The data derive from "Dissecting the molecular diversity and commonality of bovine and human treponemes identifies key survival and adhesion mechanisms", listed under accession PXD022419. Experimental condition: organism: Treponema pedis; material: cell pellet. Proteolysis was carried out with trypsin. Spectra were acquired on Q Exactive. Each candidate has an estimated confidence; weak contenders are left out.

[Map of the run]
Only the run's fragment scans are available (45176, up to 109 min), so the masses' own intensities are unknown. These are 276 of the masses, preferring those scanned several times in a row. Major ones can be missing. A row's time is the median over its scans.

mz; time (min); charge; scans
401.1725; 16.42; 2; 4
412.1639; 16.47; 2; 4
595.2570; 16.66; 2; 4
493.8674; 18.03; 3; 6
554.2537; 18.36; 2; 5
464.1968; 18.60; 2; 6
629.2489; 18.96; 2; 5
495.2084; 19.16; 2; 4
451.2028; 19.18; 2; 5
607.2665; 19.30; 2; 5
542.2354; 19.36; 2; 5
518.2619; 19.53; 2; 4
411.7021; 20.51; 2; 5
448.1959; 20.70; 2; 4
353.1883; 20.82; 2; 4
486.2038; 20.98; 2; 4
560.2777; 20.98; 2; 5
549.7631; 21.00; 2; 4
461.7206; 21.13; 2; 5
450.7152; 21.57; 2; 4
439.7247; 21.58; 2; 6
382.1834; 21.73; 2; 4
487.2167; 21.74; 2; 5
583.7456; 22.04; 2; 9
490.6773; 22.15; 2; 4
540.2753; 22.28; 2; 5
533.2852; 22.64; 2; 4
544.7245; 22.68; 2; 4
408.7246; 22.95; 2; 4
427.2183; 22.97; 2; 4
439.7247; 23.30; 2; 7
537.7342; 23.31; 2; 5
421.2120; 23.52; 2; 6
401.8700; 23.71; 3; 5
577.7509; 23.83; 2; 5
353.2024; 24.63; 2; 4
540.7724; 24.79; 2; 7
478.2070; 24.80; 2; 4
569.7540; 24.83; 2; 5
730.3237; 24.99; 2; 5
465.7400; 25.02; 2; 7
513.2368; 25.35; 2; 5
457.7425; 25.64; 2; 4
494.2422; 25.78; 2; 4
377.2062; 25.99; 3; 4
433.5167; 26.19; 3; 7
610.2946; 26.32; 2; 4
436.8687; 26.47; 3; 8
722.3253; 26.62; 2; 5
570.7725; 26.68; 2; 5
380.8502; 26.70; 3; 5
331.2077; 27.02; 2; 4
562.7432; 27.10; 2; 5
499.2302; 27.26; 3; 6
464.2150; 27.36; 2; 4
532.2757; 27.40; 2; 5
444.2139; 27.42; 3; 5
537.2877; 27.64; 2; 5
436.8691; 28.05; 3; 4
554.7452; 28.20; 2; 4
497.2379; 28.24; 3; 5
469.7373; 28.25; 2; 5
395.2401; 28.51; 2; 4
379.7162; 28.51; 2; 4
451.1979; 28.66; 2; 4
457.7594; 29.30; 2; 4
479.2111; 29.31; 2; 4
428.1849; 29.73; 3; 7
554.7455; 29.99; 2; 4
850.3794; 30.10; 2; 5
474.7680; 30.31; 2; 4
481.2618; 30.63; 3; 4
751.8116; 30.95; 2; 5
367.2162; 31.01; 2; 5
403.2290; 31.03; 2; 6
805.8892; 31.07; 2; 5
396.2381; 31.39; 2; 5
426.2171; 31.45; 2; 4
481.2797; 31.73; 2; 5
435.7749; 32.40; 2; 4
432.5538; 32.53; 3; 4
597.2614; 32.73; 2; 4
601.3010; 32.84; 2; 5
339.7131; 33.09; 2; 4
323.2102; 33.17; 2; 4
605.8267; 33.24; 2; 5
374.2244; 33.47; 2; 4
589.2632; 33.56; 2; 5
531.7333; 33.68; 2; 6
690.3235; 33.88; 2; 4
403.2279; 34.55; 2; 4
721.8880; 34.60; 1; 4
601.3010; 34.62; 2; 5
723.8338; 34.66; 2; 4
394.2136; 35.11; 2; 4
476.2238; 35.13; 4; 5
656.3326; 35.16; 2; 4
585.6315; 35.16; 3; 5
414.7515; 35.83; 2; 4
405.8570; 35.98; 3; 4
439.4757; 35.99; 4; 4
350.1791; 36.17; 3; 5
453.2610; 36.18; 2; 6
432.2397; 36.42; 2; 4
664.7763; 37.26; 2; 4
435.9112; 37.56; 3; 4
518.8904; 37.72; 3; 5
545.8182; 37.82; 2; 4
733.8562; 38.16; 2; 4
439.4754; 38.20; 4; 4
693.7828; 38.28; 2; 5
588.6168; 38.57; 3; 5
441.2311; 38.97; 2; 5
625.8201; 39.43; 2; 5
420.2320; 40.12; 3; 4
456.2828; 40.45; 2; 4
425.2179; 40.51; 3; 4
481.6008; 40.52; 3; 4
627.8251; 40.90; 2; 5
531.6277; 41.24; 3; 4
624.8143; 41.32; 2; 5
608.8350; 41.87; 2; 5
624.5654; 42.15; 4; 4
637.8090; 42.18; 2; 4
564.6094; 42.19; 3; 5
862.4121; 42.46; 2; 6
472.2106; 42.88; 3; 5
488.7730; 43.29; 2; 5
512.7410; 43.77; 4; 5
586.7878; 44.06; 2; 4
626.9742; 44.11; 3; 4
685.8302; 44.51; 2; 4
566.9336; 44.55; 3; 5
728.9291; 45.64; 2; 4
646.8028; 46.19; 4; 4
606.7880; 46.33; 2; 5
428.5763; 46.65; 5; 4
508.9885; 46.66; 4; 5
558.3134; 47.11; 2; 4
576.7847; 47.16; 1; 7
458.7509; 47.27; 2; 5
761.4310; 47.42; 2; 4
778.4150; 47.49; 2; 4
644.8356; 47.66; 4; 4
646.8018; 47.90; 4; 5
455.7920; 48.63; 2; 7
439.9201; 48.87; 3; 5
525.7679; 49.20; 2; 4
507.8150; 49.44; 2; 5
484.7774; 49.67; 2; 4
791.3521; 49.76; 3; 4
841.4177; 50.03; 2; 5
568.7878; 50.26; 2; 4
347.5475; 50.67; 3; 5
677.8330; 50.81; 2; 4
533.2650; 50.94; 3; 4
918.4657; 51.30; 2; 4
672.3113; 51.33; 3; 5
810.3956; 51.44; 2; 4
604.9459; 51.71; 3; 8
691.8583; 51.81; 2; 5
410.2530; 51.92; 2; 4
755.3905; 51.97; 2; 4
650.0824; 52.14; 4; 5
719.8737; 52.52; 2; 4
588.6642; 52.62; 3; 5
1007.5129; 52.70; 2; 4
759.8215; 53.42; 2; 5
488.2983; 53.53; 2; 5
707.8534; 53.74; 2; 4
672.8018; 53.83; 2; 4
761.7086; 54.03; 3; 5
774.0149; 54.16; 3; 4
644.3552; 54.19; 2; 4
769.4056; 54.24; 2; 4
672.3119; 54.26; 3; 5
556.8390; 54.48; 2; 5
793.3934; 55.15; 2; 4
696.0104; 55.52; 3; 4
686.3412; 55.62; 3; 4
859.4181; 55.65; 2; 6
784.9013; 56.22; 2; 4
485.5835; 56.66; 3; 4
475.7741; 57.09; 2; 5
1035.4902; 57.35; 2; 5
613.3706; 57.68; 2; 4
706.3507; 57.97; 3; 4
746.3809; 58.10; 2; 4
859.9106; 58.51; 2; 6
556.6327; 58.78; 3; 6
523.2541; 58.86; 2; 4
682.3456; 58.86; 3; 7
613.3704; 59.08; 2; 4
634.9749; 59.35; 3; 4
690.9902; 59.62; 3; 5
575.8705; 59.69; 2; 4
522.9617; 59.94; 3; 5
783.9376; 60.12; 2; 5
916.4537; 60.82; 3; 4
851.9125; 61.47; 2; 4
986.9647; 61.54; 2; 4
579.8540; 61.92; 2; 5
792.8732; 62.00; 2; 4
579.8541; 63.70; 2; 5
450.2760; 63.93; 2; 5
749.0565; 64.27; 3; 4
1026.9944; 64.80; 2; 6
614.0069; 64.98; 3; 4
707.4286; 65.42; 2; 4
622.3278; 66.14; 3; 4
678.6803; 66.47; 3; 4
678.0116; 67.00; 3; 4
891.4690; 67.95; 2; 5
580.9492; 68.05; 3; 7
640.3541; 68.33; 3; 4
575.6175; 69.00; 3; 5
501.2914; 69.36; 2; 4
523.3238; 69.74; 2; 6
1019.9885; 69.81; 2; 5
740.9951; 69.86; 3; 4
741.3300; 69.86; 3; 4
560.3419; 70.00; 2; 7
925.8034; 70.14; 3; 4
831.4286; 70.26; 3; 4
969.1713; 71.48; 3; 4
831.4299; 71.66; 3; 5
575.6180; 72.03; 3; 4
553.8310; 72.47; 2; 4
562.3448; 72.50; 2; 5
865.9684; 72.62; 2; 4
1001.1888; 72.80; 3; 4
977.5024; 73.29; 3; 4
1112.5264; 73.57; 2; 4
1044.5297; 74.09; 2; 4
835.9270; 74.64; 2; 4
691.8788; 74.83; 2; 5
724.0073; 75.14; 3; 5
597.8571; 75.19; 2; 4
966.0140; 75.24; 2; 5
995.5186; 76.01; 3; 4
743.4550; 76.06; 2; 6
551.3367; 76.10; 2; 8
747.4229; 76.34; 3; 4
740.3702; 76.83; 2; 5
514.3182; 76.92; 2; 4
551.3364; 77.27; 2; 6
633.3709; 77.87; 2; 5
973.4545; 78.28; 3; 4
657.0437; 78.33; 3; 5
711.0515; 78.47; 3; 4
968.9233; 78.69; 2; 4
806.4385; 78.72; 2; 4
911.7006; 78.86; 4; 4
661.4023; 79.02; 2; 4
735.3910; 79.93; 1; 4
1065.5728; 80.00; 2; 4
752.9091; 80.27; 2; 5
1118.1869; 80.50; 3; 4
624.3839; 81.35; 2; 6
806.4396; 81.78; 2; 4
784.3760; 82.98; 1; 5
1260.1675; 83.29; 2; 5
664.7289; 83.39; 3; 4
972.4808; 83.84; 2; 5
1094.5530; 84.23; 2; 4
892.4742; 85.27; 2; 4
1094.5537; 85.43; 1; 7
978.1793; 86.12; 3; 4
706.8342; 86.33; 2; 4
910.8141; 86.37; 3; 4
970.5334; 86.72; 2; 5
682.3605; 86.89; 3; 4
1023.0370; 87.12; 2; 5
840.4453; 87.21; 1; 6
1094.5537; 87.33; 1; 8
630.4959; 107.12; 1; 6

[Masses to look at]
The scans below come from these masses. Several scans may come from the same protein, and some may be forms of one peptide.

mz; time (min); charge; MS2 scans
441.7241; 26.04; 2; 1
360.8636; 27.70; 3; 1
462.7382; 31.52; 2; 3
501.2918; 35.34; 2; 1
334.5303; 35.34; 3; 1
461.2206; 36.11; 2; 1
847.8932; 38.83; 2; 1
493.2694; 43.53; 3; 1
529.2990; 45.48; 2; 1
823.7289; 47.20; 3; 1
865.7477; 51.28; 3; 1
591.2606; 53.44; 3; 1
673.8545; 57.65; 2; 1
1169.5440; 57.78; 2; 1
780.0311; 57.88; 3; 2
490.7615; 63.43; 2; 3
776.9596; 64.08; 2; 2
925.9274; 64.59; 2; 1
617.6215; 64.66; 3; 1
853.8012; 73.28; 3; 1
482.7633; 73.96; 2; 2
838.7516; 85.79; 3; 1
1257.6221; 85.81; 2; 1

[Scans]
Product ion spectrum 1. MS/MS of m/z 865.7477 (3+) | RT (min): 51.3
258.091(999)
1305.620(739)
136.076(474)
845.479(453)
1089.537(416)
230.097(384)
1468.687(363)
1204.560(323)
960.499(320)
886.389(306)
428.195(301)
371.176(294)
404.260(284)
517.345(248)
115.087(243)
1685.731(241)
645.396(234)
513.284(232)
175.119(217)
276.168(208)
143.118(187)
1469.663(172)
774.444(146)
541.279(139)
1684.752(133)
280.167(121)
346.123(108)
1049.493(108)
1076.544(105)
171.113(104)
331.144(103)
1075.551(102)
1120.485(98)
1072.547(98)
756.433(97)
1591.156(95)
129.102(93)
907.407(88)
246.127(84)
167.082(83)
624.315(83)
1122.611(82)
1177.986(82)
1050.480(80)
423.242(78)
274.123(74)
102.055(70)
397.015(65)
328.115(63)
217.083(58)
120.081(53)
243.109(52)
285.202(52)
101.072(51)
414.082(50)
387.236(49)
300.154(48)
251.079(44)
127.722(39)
Call: AGIPC(+57.02)LGIETDYTDEDAEQLKTR, probability 0.99
Source protein: (R)-2-hydroxyglutaryl-CoA dehydratase subunit beta (TPE_0431, S5ZK33, Treponema pedis)
Peak assignments:
- 101.07: a2
- 102.06: E immonium
- 136.08: Y immonium
- 143.12: int(GI-CO)
- 171.11: int(GI)
- 175.12: y1
- 217.08: int(TD)
- 230.10: int(PC(+57.02)-CO)
- 246.13: int(C(+57.02)L-CO)
- 258.09: int(PC(+57.02))
- 274.12: int(C(+57.02)L)
- 276.17: y2
- 300.15: int(GIE)
- 328.12: int(ETD-H2O)
- 331.14: int(C(+57.02)LG)
- 346.12: int(ETD)
- 371.18: int(IPC(+57.02))
- 387.24: y3-NH3
- 404.26: y3
- 423.24: y7^2
- 428.20: int(GIPC(+57.02))
- 517.35: y4
- 541.28: int(PC(+57.02)LGI)
- 645.40: y5
- 756.43: y6-H2O
- 774.44: y6
- 845.48: y7
- 907.41: y15^2
- 960.50: y8
- 1072.55: y9-NH3
- 1089.54: y9
- 1120.49: y19-NH3^2
- 1204.56: y10
- 1305.62: y11
- 1468.69: y12
- 1684.75: y14

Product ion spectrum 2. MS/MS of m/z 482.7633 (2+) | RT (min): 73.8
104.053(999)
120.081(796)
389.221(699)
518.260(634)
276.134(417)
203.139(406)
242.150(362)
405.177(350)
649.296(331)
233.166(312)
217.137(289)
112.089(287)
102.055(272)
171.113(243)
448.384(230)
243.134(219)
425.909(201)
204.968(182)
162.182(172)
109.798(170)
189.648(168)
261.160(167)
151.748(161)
Call: IGAFIEMLA, probability 0.98
Source protein: (R)-2-hydroxyglutaryl-CoA dehydratase subunit beta (TPE_0431, S5ZK33, Treponema pedis)
Peak assignments:
- 102.06: E immonium
- 104.05: M immonium
- 120.08: F immonium
- 171.11: b2
- 203.14: y2
- 233.17: int(FI-CO)
- 242.15: b3
- 243.13: int(IE)
- 261.16: int(FI)
- 276.13: int(GAF)
- 389.22: b4

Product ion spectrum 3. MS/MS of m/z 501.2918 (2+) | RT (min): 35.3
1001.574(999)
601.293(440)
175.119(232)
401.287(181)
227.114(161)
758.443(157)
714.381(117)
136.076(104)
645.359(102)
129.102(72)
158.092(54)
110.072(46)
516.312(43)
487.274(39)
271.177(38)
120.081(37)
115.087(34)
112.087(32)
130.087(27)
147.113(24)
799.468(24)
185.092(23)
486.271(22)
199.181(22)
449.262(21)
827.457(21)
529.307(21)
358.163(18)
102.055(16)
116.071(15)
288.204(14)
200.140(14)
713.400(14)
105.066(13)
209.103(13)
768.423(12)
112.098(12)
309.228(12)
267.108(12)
Call: SRIEDIIR, probability 0.99
Source protein: (R)-2-hydroxyglutaryl-CoA dehydratase subunit beta (TPE_0431, S5ZK33, Treponema pedis)
Peak assignments:
- 102.06: E immonium
- 112.09: R-NH3 immonium
- 158.09: y1-NH3
- 175.12: y1
- 227.11: b2-NH3
- 271.18: y2-NH3
- 288.20: y2
- 358.16: int(IED)
- 401.29: y3
- 449.26: y7-NH3^2
- 486.27: b4
- 516.31: y4
- 601.29: b5
- 645.36: y5
- 714.38: b6
- 758.44: y6
- 799.47: a7
- 827.46: b7
- 1001.57: precursor

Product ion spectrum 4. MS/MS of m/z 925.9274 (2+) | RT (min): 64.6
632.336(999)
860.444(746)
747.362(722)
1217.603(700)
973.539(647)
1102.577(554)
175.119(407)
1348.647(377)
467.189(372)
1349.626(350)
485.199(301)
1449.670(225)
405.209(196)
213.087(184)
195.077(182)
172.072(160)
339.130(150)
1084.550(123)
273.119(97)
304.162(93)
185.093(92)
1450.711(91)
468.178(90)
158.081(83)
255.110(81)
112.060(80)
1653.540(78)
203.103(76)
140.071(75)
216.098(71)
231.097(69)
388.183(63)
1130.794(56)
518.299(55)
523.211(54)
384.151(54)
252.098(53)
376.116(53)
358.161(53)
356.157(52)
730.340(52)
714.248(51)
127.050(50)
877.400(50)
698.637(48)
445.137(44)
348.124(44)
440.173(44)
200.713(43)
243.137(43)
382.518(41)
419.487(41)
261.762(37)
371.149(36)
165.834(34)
Call: ETGNTMDELIDNLTER, probability 0.99
Source protein: (R)-2-hydroxyglutaryl-CoA dehydratase subunit beta (TPE_0431, S5ZK33, Treponema pedis)
Peak assignments:
- 172.07: int(GN)
- 175.12: y1
- 203.10: a2
- 213.09: b2-H2O
- 216.10: int(NT)
- 231.10: b2
- 243.14: int(EL)
- 255.11: int(TGN-H2O)
- 273.12: int(TGN)
- 304.16: y2
- 348.12: int(TMD)
- 358.16: int(DEL)
- 376.12: int(MDE)
- 384.15: b4-H2O
- 388.18: y3-NH3
- 405.21: y3
- 485.20: b5-H2O
- 518.30: y4
- 632.34: y5
- 730.34: y6-NH3
- 747.36: y6
- 860.44: y7
- 973.54: y8
- 1084.55: y9-H2O
- 1102.58: y9
- 1217.60: y10
- 1348.65: y11
- 1449.67: y12

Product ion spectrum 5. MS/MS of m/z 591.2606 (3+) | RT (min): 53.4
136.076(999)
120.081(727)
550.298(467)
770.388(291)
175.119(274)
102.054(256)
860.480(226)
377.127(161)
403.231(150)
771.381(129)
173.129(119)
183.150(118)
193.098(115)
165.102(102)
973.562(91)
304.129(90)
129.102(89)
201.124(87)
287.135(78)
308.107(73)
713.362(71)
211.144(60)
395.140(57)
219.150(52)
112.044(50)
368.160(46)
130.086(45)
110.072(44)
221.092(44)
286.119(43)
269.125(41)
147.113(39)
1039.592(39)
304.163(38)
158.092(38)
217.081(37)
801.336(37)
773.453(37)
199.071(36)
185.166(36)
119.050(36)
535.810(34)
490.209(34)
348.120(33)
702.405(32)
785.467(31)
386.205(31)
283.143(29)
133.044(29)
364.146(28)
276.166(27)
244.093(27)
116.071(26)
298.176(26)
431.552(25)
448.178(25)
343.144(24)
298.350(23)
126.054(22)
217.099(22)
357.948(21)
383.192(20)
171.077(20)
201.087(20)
Call: FC(+57.02)SIYDSEGYFVER, probability 0.99
Source protein: (R)-2-hydroxyglutaryl-CoA dehydratase subunit beta (TPE_0431, S5ZK33, Treponema pedis)
Peak assignments:
- 102.05: E immonium
- 120.08: F immonium
- 133.04: C(cam) immonium
- 136.08: Y immonium
- 158.09: y1-NH3
- 173.13: int(SI-CO)
- 175.12: y1
- 193.10: int(GY-CO)
- 199.07: int(SE-H2O)
- 201.12: int(SI)
- 217.08: int(SE)
- 221.09: int(GY)
- 287.14: y2-NH3
- 304.16: y2
- 308.11: b2
- 368.16: int(GYF)
- 377.13: b3-H2O
- 386.21: y3-NH3
- 395.14: b3
- 403.23: y3
- 490.21: b4-H2O
- 550.30: y4
- 713.36: y5
- 770.39: y6

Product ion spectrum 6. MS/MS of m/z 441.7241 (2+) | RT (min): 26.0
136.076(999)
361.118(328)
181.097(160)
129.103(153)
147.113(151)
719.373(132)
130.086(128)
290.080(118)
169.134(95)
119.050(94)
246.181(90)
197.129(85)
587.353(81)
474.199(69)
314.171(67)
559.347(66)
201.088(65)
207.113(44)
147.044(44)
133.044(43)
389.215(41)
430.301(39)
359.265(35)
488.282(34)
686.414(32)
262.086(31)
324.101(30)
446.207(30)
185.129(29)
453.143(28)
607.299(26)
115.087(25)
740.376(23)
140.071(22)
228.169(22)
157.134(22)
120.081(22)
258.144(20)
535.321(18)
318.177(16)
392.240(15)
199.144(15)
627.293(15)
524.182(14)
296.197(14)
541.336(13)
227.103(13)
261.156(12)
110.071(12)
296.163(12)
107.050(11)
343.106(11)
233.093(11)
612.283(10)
Call: YC(+57.02)EALVK, probability 0.99
Source protein: (R)-2-hydroxyglutaryl-CoA dehydratase subunit beta (TPE_0431, S5ZK33, Treponema pedis)
Peak assignments:
- 129.10: y1-H2O
- 130.09: y1-NH3
- 133.04: C(cam) immonium
- 136.08: Y immonium
- 147.11: y1
- 157.13: int(AL-CO)
- 185.13: int(AL)
- 201.09: int(EA)
- 228.17: y2-H2O
- 246.18: y2
- 262.09: int(C(+57.02)E-CO)
- 290.08: int(C(+57.02)E)
- 296.16: int(EAL-H2O)
- 314.17: int(EAL)
- 324.10: b2
- 343.11: int(C(+57.02)EA-H2O)
- 359.27: y3
- 361.12: int(C(+57.02)EA)
- 430.30: y4
- 453.14: b3
- 474.20: int(C(+57.02)EAL)
- 524.18: b4
- 541.34: y5-H2O
- 559.35: y5
- 719.37: y6
Probably mixed in: VPVVVAGNK (2+), giving b2 197.13, y2 261.16, b3 296.20, y3 318.18, y4 389.22, y5 488.28, y6 587.35

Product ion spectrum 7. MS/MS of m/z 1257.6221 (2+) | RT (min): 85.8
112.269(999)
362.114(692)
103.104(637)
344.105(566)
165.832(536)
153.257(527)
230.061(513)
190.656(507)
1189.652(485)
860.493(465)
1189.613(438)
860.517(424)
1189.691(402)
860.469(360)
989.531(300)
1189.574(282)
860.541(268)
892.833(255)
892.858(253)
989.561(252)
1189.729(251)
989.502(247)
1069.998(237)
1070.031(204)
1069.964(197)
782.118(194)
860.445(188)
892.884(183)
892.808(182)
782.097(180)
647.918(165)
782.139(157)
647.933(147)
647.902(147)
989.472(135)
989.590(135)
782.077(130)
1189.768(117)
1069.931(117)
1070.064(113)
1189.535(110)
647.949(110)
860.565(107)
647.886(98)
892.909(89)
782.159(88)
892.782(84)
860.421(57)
Call: C(+57.02)NSIDFGDFGLVSLEPFLLTNR, probability 0.60
Source protein: Large ribosomal subunit protein uL16 (rplP, S6A980, Treponema pedis), if the peptide is right
Peak assignments:
- 344.11: b3-H2O
- 362.11: b3
- 860.49: y7
- 989.53: y8
- 1189.65: y10

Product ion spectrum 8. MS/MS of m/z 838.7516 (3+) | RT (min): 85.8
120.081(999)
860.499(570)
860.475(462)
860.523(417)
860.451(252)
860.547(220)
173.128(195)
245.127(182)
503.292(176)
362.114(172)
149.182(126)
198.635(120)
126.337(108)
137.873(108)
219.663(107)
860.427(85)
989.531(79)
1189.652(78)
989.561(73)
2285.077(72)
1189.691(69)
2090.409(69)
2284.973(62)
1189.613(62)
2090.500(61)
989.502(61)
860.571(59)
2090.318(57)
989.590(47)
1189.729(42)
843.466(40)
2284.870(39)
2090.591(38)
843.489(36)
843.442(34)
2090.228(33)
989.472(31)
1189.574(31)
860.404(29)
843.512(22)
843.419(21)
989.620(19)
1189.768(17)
Call: C(+57.02)NSIDFGDFGLVSLEPFLLTNR, probability 0.60
Source protein: Large ribosomal subunit protein uL16 (rplP, S6A980, Treponema pedis), if the peptide is right
Peak assignments:
- 120.08: F immonium
- 362.11: b3
- 503.29: y4
- 843.47: y7-NH3
- 860.50: y7
- 989.53: y8
- 1189.65: y10

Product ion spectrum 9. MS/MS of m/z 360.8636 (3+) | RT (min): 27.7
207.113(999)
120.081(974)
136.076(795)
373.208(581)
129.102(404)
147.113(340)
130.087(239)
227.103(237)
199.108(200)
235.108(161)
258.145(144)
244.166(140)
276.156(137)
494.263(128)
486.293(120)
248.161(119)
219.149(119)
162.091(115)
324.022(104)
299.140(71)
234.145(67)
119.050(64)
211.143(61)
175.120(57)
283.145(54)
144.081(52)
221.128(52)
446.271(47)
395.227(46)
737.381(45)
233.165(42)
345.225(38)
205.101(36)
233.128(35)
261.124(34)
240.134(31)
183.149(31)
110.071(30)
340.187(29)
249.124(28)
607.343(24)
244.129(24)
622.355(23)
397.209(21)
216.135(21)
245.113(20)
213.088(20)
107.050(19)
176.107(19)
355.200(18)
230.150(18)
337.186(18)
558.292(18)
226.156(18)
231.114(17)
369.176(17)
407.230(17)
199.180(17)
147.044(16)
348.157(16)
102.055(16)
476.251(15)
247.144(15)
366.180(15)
Call: VFPDKPYSK, probability 0.99
Source protein: Large ribosomal subunit protein uL16 (rplP, S6A980, Treponema pedis)
Peak assignments:
- 120.08: F immonium
- 129.10: y1-H2O
- 130.09: y1-NH3
- 136.08: Y immonium
- 147.11: y1
- 199.11: y3^2
- 213.09: int(PD)
- 216.14: y2-H2O
- 219.15: a2
- 226.16: int(KP)
- 233.13: int(PY-CO)
- 234.15: y2
- 244.13: int(DK)
- 247.14: b2
- 261.12: int(PY)
- 348.16: int(PYS)
- 397.21: y3
- 476.25: y4-H2O
- 494.26: y4
- 622.36: y5
- 737.38: y6

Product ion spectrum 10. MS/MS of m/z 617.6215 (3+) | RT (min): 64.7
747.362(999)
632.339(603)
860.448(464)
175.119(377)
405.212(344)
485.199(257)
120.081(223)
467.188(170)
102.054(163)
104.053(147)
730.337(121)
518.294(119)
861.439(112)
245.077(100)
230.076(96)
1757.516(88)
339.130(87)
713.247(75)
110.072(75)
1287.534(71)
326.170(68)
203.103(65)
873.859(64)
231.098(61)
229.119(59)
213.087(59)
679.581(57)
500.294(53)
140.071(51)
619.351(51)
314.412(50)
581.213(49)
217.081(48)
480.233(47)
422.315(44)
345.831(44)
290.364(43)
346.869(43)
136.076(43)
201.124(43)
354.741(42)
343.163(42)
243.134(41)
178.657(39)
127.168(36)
The same neutral mass as scan 4, in a different charge state and at about the same time. The peaks in common include scan 4's b2, y1, y3, y4, y5, y6 and y7.
Call: ETGNTMDELIDNLTER, probability 0.90
Source protein: (R)-2-hydroxyglutaryl-CoA dehydratase subunit beta (TPE_0431, S5ZK33, Treponema pedis)
Peak assignments:
- 102.05: a1
- 104.05: M immonium
- 175.12: y1
- 201.12: int(ID-CO)
- 203.10: a2
- 213.09: b2-H2O
- 217.08: int(DE-CO)
- 229.12: int(ID)
- 230.08: int(DN)
- 231.10: b2
- 243.13: int(EL)
- 245.08: int(DE)
- 343.16: int(IDN)
- 405.21: y3
- 485.20: b5-H2O
- 518.29: y4
- 632.34: y5
- 730.34: y6-NH3
- 747.36: y6
- 860.45: y7

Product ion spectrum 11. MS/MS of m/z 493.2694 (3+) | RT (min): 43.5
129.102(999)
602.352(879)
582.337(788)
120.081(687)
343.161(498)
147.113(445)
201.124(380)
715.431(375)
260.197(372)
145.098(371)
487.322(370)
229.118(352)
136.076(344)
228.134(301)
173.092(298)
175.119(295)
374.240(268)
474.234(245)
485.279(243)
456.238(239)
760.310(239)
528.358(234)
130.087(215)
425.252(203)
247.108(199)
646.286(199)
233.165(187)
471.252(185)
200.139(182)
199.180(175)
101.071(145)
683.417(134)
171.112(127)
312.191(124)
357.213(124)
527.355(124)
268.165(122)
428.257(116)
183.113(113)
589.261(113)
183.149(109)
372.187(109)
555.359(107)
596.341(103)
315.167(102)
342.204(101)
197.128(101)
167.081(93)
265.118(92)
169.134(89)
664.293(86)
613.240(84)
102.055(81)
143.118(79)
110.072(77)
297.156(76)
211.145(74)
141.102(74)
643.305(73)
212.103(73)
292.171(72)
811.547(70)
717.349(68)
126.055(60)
Call: EYKADGVIDLNLK, probability 0.99
Source protein: (R)-2-hydroxyglutaryl-CoA dehydratase subunit beta (TPE_0431, S5ZK33, Treponema pedis)
Peak assignments:
- 102.06: a1
- 129.10: y1-H2O
- 130.09: y1-NH3
- 136.08: Y immonium
- 147.11: y1
- 260.20: y2
- 265.12: a2
- 315.17: int(KAD)
- 342.20: int(IDL)
- 343.16: int(DLN)
- 357.21: y3-NH3
- 372.19: int(KADG)
- 374.24: y3
- 474.23: b4-H2O
- 487.32: y4
- 589.26: b5-H2O
- 602.35: y5
- 646.29: b6-H2O
- 664.29: b6
- 715.43: y6

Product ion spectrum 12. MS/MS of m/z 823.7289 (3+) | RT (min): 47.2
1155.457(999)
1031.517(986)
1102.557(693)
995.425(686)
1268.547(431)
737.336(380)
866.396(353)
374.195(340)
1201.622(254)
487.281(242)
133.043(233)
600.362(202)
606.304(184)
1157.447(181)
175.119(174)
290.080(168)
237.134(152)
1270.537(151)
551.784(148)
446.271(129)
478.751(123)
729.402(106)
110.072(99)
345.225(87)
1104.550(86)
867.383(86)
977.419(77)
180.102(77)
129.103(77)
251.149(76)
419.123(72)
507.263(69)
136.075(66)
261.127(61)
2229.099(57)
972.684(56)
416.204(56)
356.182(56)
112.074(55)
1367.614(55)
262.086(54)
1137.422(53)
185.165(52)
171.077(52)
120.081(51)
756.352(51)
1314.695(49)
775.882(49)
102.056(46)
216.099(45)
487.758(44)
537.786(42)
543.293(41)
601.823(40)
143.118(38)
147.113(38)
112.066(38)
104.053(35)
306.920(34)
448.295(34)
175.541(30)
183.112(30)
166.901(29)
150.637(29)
Call: VHHIIETSGGAVIC(+57.02)EEMC(+57.02)TGIR, probability 0.99
Source protein: (R)-2-hydroxyglutaryl-CoA dehydratase subunit beta (TPE_0431, S5ZK33, Treponema pedis)
Peak assignments:
- 102.06: E immonium
- 104.05: M immonium
- 110.07: H immonium
- 133.04: C(cam) immonium
- 175.12: y1
- 237.13: b2
- 251.15: int(HI)
- 262.09: int(C(+57.02)T)
- 290.08: int(C(+57.02)E)
- 345.23: y3
- 356.18: b3-H2O
- 374.20: b3
- 419.12: int(C(+57.02)EE)
- 446.27: y4
- 478.75: b9-H2O^2
- 487.28: b4
- 487.76: b9^2
- 507.26: b10-H2O^2
- 551.78: b11^2
- 600.36: b5
- 606.30: y5
- 729.40: b6
- 737.34: y6
- 866.40: y7
- 977.42: y8-H2O
- 995.43: y8
- 1031.52: b10
- 1102.56: b11
- 1155.46: y9
- 1201.62: b12
- 1268.55: y10
- 1314.70: b13
- 1367.61: y11

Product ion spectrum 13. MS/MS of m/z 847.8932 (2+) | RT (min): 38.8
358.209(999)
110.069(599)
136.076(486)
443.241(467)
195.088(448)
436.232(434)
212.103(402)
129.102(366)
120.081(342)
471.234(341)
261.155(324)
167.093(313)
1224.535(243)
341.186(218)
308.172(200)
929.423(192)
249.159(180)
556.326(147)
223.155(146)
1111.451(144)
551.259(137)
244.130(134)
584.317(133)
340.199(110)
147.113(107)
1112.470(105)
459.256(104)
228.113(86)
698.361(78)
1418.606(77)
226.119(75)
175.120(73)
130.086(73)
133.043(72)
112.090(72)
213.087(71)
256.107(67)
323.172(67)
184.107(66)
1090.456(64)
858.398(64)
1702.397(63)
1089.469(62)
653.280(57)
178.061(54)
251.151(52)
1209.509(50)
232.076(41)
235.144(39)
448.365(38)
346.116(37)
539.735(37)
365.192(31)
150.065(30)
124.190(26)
Call: YLGHINC(+57.02)AC(+57.02)FTPNK, probability 0.99
Source protein: (R)-2-hydroxyglutaryl-CoA dehydratase subunit beta (TPE_0431, S5ZK33, Treponema pedis)
Peak assignments:
- 110.07: H immonium
- 120.08: F immonium
- 129.10: y1-H2O
- 130.09: y1-NH3
- 133.04: C(cam) immonium
- 136.08: Y immonium
- 147.11: y1
- 167.09: int(GH-CO)
- 184.11: int(PN-CO)
- 195.09: int(GH)
- 212.10: int(PN)
- 223.16: int(HI-CO)
- 232.08: int(C(+57.02)A)
- 244.13: y2-NH3
- 249.16: a2
- 251.15: int(HI)
- 261.16: y2
- 308.17: int(LGH)
- 340.20: y3-H2O
- 341.19: y3-NH3
- 346.12: int(NC(+57.02)A)
- 358.21: y3
- 365.19: int(HIN)
- 443.24: a4
- 459.26: y4
- 471.23: b4
- 556.33: a5
- 584.32: b5
- 698.36: b6
- 858.40: b7
- 929.42: b8
- 1089.47: b9
- 1111.45: y9
- 1224.54: y10
- 1418.61: y12

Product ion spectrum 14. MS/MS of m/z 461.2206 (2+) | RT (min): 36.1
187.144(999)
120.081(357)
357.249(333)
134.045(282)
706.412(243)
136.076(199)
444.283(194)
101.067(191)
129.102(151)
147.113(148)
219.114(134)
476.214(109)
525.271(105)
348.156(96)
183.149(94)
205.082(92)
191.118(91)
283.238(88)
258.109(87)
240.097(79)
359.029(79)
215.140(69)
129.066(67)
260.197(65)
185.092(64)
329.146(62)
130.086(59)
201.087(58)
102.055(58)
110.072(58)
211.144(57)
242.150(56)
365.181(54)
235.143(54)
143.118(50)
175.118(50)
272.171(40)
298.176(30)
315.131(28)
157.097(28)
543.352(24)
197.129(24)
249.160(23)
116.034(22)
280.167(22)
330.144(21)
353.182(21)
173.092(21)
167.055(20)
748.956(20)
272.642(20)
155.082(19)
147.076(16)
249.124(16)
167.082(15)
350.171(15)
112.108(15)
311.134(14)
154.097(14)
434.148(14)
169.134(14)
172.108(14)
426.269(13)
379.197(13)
Call: FAEQIQAD, probability 0.95
Source protein: Large ribosomal subunit protein uL16 (rplP, S6A980, Treponema pedis)
Peak assignments:
- 102.06: E immonium
- 116.03: y1-H2O
- 120.08: F immonium
- 134.05: y1
- 191.12: a2
- 205.08: y2
- 219.11: b2
- 311.13: int(AEQ-H2O)
- 315.13: y3-H2O
- 329.15: int(AEQ)
- 330.14: b3-H2O
- 348.16: b3
- 476.21: b4
Probably mixed in: TIYVSPLK (2+), giving y1 147.11, b2 215.14, y2 260.20, y3 357.25, y4 444.28, y5 543.35, y6 706.41

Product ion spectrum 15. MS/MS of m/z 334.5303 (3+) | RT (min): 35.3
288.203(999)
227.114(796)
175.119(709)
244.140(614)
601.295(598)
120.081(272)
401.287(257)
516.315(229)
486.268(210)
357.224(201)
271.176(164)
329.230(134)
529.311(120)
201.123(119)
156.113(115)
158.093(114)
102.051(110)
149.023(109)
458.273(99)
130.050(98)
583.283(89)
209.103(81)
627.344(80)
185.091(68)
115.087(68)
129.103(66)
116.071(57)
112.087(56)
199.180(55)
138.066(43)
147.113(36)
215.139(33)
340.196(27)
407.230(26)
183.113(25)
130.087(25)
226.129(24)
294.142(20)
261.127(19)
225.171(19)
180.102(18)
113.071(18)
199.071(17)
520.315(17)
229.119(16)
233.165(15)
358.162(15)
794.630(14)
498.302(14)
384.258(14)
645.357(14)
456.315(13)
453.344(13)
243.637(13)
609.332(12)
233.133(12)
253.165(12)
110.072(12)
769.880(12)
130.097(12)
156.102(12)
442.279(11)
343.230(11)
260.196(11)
Same neutral mass as scan 3, at another charge and at about the same time. The peaks in common include scan 3's b4, b5, y1, y2, y3, y4 and y5.
Call: SRIEDIIR, probability 0.99
Source protein: (R)-2-hydroxyglutaryl-CoA dehydratase subunit beta (TPE_0431, S5ZK33, Treponema pedis)
Peak assignments:
- 112.09: R-NH3 immonium
- 158.09: y1-NH3
- 175.12: y1
- 201.12: int(DI-CO)
- 226.13: b2-H2O
- 227.11: b2-NH3
- 229.12: int(DI)
- 243.64: b4^2
- 244.14: b2
- 271.18: y2-NH3
- 288.20: y2
- 329.23: a3
- 340.20: b3-NH3
- 357.22: b3
- 358.16: int(IED)
- 384.26: y3-NH3
- 401.29: y3
- 458.27: a4
- 486.27: b4
- 498.30: y4-H2O
- 516.32: y4
- 583.28: b5-H2O
- 601.30: b5
- 627.34: y5-H2O
- 645.36: y5

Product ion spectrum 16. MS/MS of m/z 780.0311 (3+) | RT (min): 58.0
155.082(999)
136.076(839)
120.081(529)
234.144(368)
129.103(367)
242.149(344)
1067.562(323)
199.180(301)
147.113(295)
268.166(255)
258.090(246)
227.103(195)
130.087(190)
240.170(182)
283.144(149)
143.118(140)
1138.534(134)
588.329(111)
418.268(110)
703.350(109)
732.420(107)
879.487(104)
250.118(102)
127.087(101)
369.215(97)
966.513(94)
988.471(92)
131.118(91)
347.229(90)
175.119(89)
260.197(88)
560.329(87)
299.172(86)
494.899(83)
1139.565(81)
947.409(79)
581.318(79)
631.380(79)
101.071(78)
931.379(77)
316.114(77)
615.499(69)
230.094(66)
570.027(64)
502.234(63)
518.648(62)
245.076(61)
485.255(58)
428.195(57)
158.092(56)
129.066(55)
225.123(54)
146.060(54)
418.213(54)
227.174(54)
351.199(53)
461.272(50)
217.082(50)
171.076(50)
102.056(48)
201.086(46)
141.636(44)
Relative to scan 1, this peptide measures about 257.15 Da lighter. Moved by the same mass: that scan's y3 to 147.11 (y1 here), y4 to 260.20 (y2 here), y7 to 588.33 (y5 here), y8 to 703.35 (y6 here).
Call: AGIPC(+57.02)LGIETDYTDEDAEQLK, probability 0.90
Source protein: (R)-2-hydroxyglutaryl-CoA dehydratase subunit beta (TPE_0431, S5ZK33, Treponema pedis)
Peak assignments:
- 101.07: a2
- 102.06: E immonium
- 129.07: b2
- 129.10: y1-H2O
- 130.09: y1-NH3
- 136.08: Y immonium
- 147.11: y1
- 242.15: b3
- 260.20: y2
- 268.17: int(GIP)
- 316.11: int(EDA)
- 428.20: int(GIPC(+57.02))
- 588.33: y5
- 703.35: y6
Probably mixed in: IIPGITSFTAAAAISK (2+), giving b2 227.17, y2 234.14, y3 347.23, y4 418.27, y7 631.38, y8 732.42, y9 879.49

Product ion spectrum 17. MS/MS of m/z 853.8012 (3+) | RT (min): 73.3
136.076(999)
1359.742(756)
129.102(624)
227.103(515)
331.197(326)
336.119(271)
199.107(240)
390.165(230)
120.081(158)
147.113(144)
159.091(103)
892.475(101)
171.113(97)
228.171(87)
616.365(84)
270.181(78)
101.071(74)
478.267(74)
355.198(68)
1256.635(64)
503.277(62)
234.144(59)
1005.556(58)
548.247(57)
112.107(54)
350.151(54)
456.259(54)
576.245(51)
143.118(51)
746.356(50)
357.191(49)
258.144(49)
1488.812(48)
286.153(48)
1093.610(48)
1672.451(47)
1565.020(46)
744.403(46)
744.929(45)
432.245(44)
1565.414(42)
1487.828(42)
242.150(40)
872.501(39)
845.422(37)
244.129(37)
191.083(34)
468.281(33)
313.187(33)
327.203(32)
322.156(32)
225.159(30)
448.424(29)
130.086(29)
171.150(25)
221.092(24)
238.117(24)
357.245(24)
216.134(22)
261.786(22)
Call: GAPEYWVAVVKPGTVIFELAGVEK, probability 0.90
Source protein: Large ribosomal subunit protein uL16 (rplP, S6A980, Treponema pedis)
Peak assignments:
- 101.07: a2
- 120.08: F immonium
- 129.10: y1-H2O
- 130.09: y1-NH3
- 136.08: Y immonium
- 143.12: int(VA-CO)
- 147.11: y1
- 159.09: W immonium
- 171.11: int(VA)
- 199.11: int(PE-CO)
- 227.10: int(PE)
- 228.17: int(VK)
- 242.15: int(LAG)
- 258.14: y2-H2O
- 270.18: int(VAV)
- 286.15: int(WV)
- 322.16: int(YW-CO)
- 350.15: int(YW)
- 355.20: int(PGTV)
- 357.19: int(WVA)
- 390.17: int(PEY)
- 432.25: y4
- 456.26: int(WVAV)
- 468.28: int(PGTVI)
- 503.28: y5
- 576.25: int(PEYW)
- 616.37: y6
- 892.48: y8
- 1005.56: y9
- 1359.74: y13
- 1487.83: y14

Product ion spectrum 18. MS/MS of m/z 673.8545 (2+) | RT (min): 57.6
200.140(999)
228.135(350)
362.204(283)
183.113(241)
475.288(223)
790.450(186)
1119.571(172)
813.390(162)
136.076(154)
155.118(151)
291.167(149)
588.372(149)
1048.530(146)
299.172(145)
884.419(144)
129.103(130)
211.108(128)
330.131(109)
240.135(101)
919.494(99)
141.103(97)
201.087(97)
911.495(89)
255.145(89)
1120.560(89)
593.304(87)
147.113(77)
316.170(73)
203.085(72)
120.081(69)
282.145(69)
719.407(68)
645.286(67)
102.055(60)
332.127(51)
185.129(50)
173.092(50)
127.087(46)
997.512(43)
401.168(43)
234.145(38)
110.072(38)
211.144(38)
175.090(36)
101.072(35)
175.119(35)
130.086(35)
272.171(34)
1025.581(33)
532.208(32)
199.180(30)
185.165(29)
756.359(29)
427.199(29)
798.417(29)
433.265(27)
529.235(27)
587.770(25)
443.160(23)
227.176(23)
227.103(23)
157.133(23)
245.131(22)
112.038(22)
Call: NLAEEAMLLAGSK, probability 0.99
Source protein: Large ribosomal subunit protein uL16 (rplP, S6A980, Treponema pedis)
Peak assignments:
- 102.06: E immonium
- 129.10: y1-H2O
- 130.09: y1-NH3
- 147.11: y1
- 157.13: int(LA-CO)
- 173.09: int(AE-CO)
- 175.09: int(AM-CO)
- 185.13: int(LA)
- 199.18: int(LL-CO)
- 200.14: a2
- 201.09: int(AE)
- 203.09: int(AM)
- 211.11: b2-NH3
- 227.18: int(LL)
- 228.14: b2
- 234.15: y2
- 245.13: int(ML)
- 282.15: b3-NH3
- 291.17: y3
- 299.17: b3
- 316.17: int(AML)
- 330.13: int(AEE)
- 332.13: int(EAM)
- 362.20: y4
- 401.17: int(AEEA)
- 475.29: y5
- 588.37: y6
- 719.41: y7
- 790.45: y8
- 919.49: y9
- 1048.53: y10
- 1119.57: y11

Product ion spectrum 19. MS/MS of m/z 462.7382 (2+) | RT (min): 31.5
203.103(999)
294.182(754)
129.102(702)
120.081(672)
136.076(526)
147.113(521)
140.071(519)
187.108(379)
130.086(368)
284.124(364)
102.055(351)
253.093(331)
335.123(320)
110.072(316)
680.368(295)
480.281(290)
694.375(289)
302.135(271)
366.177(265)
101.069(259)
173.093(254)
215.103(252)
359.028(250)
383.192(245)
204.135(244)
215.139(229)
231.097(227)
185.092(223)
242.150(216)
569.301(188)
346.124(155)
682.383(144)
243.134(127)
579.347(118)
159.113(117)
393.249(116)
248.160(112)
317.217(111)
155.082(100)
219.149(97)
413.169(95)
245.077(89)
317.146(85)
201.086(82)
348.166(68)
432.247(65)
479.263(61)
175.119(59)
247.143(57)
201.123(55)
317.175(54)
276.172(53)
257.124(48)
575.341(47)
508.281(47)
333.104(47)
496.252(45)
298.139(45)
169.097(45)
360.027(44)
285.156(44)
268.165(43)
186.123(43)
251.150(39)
Call: TEDVSVFK, probability 0.99
Source protein: (R)-2-hydroxyglutaryl-CoA dehydratase subunit beta (TPE_0431, S5ZK33, Treponema pedis)
Peak assignments:
- 102.06: E immonium
- 120.08: F immonium
- 129.10: y1-H2O
- 130.09: y1-NH3
- 147.11: y1
- 203.10: a2
- 231.10: b2
- 276.17: y2-H2O
- 284.12: int(DVS-H2O)
- 294.18: y2
- 302.14: int(DVS)
- 346.12: b3
- 393.25: y3
- 480.28: y4
- 579.35: y5
- 694.38: y6

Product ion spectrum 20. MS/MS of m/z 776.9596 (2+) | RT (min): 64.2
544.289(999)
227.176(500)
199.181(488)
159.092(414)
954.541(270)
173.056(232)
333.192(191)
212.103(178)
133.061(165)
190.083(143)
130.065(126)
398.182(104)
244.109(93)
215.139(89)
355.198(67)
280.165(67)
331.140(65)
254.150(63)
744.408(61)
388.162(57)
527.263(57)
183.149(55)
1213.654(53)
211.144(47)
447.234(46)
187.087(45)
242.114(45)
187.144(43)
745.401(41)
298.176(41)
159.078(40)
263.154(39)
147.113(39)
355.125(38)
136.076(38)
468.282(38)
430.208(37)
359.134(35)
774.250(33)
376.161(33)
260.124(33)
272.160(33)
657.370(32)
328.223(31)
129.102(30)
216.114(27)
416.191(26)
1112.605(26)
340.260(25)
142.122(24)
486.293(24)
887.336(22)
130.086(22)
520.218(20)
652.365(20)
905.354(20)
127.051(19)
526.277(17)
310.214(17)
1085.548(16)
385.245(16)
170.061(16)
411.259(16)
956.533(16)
Call: ILLTGTPLSIPNWK, probability 0.99
Source protein: (R)-2-hydroxyglutaryl-CoA dehydratase subunit beta (TPE_0431, S5ZK33, Treponema pedis)
Peak assignments:
- 129.10: y1-H2O
- 130.09: y1-NH3
- 147.11: y1
- 159.08: int(TG)
- 159.09: W immonium
- 183.15: int(PL-CO)
- 187.14: int(LT-CO)
- 199.18: a2
- 211.14: int(PL)
- 212.10: int(PN)
- 215.14: int(LT)
- 227.18: b2
- 242.11: int(TGT-H2O)
- 254.15: int(LTG-H2O)
- 260.12: int(TGT)
- 272.16: int(LTG)
- 280.17: int(PLS-H2O)
- 298.18: int(PLS)
- 310.21: int(LLT-H2O)
- 328.22: int(LLT)
- 333.19: y2
- 340.26: b3
- 385.25: int(LLTG)
- 398.18: int(PNW)
- 411.26: int(PLSI)
- 430.21: y3-NH3
- 447.23: y3
- 526.28: y4-H2O
- 527.26: y4-NH3
- 544.29: y4
- 657.37: y5
- 744.41: y6
- 954.54: y8
- 1112.61: y10
- 1213.65: y11

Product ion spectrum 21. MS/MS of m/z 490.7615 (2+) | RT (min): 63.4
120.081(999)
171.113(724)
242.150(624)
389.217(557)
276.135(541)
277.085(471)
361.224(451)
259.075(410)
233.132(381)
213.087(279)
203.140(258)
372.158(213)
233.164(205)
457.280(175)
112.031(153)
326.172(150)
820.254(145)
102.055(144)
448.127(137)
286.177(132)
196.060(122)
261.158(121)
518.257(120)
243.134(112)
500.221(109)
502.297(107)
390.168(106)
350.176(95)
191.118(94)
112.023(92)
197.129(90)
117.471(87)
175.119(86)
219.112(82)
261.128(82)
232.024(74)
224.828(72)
Relative to scan 2, this peptide measures about 16.00 Da heavier. Recurring here: scan 2's b2, b3, b4 and y2.
Call: IGAFIEM(+15.99)LA, probability 0.99
Source protein: (R)-2-hydroxyglutaryl-CoA dehydratase subunit beta (TPE_0431, S5ZK33, Treponema pedis)
Peak assignments:
- 102.06: E immonium
- 120.08: F immonium
- 171.11: b2
- 203.14: y2
- 242.15: b3
- 276.14: int(GAF)
- 286.18: y3-CH4SO
- 350.18: y3
- 361.22: a4
- 372.16: int(IEM(+15.99)-H2O)
- 389.22: b4
- 390.17: int(IEM(+15.99))
- 502.30: b5

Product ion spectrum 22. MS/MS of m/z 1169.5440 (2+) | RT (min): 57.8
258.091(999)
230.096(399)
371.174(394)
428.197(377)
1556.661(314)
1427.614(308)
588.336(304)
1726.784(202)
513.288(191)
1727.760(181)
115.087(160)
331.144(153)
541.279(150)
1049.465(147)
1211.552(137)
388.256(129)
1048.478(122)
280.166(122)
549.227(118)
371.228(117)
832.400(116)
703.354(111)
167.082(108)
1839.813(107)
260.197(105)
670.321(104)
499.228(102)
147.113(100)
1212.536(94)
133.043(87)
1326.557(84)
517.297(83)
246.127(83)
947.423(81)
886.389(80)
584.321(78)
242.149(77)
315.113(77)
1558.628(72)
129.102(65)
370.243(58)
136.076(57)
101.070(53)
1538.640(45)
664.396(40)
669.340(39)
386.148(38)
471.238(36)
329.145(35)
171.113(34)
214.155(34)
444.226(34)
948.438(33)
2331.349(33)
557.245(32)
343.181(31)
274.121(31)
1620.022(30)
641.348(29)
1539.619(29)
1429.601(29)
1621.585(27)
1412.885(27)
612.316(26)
Same neutral mass as scan 16, at another charge and at about the same time. Recurring here: that scan's b3, y1, y2, y5 and y6.
Call: AGIPC(+57.02)LGIETDYTDEDAEQLK, probability 0.99
Source protein: (R)-2-hydroxyglutaryl-CoA dehydratase subunit beta (TPE_0431, S5ZK33, Treponema pedis)
Peak assignments:
- 101.07: a2
- 129.10: y1-H2O
- 133.04: C(cam) immonium
- 136.08: Y immonium
- 147.11: y1
- 214.16: a3
- 242.15: b3
- 260.20: y2
- 329.15: int(AEQ)
- 331.14: int(C(+57.02)LG)
- 370.24: y3-H2O
- 371.17: int(IPC(+57.02))
- 371.23: y3-NH3
- 388.26: y3
- 428.20: int(GIPC(+57.02))
- 444.23: int(C(+57.02)LGI)
- 471.24: a5
- 499.23: b5
- 517.30: y4
- 541.28: int(PC(+57.02)LGI)
- 584.32: a6
- 588.34: y5
- 612.32: b6
- 641.35: a7
- 669.34: b7
- 670.32: int(PC(+57.02)LGIE)
- 703.35: y6
- 832.40: y7
- 947.42: y8
- 1048.48: y9
- 1211.55: y10
- 1326.56: y11
- 1427.61: y12
- 1538.64: y13-H2O
- 1539.62: y13-NH3
- 1556.66: y13
- 1726.78: y15
- 1839.81: y16

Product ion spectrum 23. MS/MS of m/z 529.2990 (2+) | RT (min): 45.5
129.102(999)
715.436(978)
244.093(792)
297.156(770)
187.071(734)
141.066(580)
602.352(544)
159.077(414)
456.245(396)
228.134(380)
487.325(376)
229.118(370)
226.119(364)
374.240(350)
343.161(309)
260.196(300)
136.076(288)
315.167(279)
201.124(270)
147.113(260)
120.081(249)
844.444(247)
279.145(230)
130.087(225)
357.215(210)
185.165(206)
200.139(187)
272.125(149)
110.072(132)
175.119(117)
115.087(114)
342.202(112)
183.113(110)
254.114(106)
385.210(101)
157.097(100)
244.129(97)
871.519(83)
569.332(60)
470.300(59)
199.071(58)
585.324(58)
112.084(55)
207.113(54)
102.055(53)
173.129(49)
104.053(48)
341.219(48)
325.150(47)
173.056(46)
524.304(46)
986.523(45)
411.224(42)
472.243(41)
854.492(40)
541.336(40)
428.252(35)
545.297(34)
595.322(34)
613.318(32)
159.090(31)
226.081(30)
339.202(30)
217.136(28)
Compared with scan 11, the neutral mass is about 420.20 Da lighter. Recurring here: that scan's y1, y2, y3, y4, y5 and y6. Shifted by that mass: that scan's b6 to 244.09 (b3 here).
Call: ADGVIDLNLK, probability 0.99
Source protein: (R)-2-hydroxyglutaryl-CoA dehydratase subunit beta (TPE_0431, S5ZK33, Treponema pedis)
Peak assignments:
- 129.10: y1-H2O
- 130.09: y1-NH3
- 147.11: y1
- 157.10: int(GV)
- 159.08: a2
- 173.06: int(DG)
- 187.07: b2
- 200.14: int(LN-CO)
- 201.12: int(ID-CO)
- 226.08: b3-H2O
- 228.13: int(LN)
- 229.12: int(ID)
- 244.09: b3
- 260.20: y2
- 272.13: int(DGV)
- 315.17: a4
- 325.15: b4-H2O
- 341.22: int(LNL)
- 342.20: int(IDL)
- 343.16: b4
- 357.22: y3-NH3
- 374.24: y3
- 385.21: int(DGVI)
- 428.25: a5
- 456.25: b5
- 470.30: y4-NH3
- 487.33: y4
- 585.32: y5-NH3
- 602.35: y5
- 715.44: y6
- 854.49: y8-NH3
- 871.52: y8

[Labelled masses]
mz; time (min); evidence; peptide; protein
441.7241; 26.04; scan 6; YC(+57.02)EALVK; (R)-2-hydroxyglutaryl-CoA dehydratase subunit beta (S5ZK33)
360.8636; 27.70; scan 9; VFPDKPYSK; rplP
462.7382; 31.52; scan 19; TEDVSVFK; (R)-2-hydroxyglutaryl-CoA dehydratase subunit beta (S5ZK33)
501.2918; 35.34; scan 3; SRIEDIIR; (R)-2-hydroxyglutaryl-CoA dehydratase subunit beta (S5ZK33)
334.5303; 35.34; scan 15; SRIEDIIR; (R)-2-hydroxyglutaryl-CoA dehydratase subunit beta (S5ZK33)
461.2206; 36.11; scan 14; FAEQIQAD; rplP
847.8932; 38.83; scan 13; YLGHINC(+57.02)AC(+57.02)FTPNK; (R)-2-hydroxyglutaryl-CoA dehydratase subunit beta (S5ZK33)
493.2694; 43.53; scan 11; EYKADGVIDLNLK; (R)-2-hydroxyglutaryl-CoA dehydratase subunit beta (S5ZK33)
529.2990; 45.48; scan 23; ADGVIDLNLK; (R)-2-hydroxyglutaryl-CoA dehydratase subunit beta (S5ZK33)
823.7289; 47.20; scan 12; VHHIIETSGGAVIC(+57.02)EEMC(+57.02)TGIR; (R)-2-hydroxyglutaryl-CoA dehydratase subunit beta (S5ZK33)
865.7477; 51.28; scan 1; AGIPC(+57.02)LGIETDYTDEDAEQLKTR; (R)-2-hydroxyglutaryl-CoA dehydratase subunit beta (S5ZK33)
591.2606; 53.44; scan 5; FC(+57.02)SIYDSEGYFVER; (R)-2-hydroxyglutaryl-CoA dehydratase subunit beta (S5ZK33)
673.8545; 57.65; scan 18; NLAEEAMLLAGSK; rplP
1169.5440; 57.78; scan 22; AGIPC(+57.02)LGIETDYTDEDAEQLK; (R)-2-hydroxyglutaryl-CoA dehydratase subunit beta (S5ZK33)
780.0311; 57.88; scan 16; AGIPC(+57.02)LGIETDYTDEDAEQLK; (R)-2-hydroxyglutaryl-CoA dehydratase subunit beta (S5ZK33)
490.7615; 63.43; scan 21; IGAFIEM(+15.99)LA; (R)-2-hydroxyglutaryl-CoA dehydratase subunit beta (S5ZK33)
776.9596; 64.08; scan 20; ILLTGTPLSIPNWK; (R)-2-hydroxyglutaryl-CoA dehydratase subunit beta (S5ZK33)
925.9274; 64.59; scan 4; ETGNTMDELIDNLTER; (R)-2-hydroxyglutaryl-CoA dehydratase subunit beta (S5ZK33)
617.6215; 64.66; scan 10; ETGNTMDELIDNLTER; (R)-2-hydroxyglutaryl-CoA dehydratase subunit beta (S5ZK33)
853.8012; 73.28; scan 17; GAPEYWVAVVKPGTVIFELAGVEK; rplP
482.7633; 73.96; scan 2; IGAFIEMLA; (R)-2-hydroxyglutaryl-CoA dehydratase subunit beta (S5ZK33)
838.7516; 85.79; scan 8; C(+57.02)NSIDFGDFGLVSLEPFLLTNR (uncertain); rplP, if the peptide is right
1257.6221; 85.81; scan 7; C(+57.02)NSIDFGDFGLVSLEPFLLTNR (uncertain); rplP, if the peptide is right

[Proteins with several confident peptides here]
- Scans 1, 2, 3, 4, 5, 6, 10, 11, 12, 13, 15, 16, 19, 20, 21, 22 and 23: 13 peptides of (R)-2-hydroxyglutaryl-CoA dehydratase subunit beta (TPE_0431, S5ZK33, Treponema pedis). These scans cover residues 259-266, 272-352, 356-382 and 387-418 of its 418 residues.
- Scans 9, 14, 17 and 18: 4 peptides of Large ribosomal subunit protein uL16 (rplP, S6A980, Treponema pedis). These scans cover residues 68-76, 88-124 and 131-138 of its 138 residues. Scans 7 and 8 may belong here too.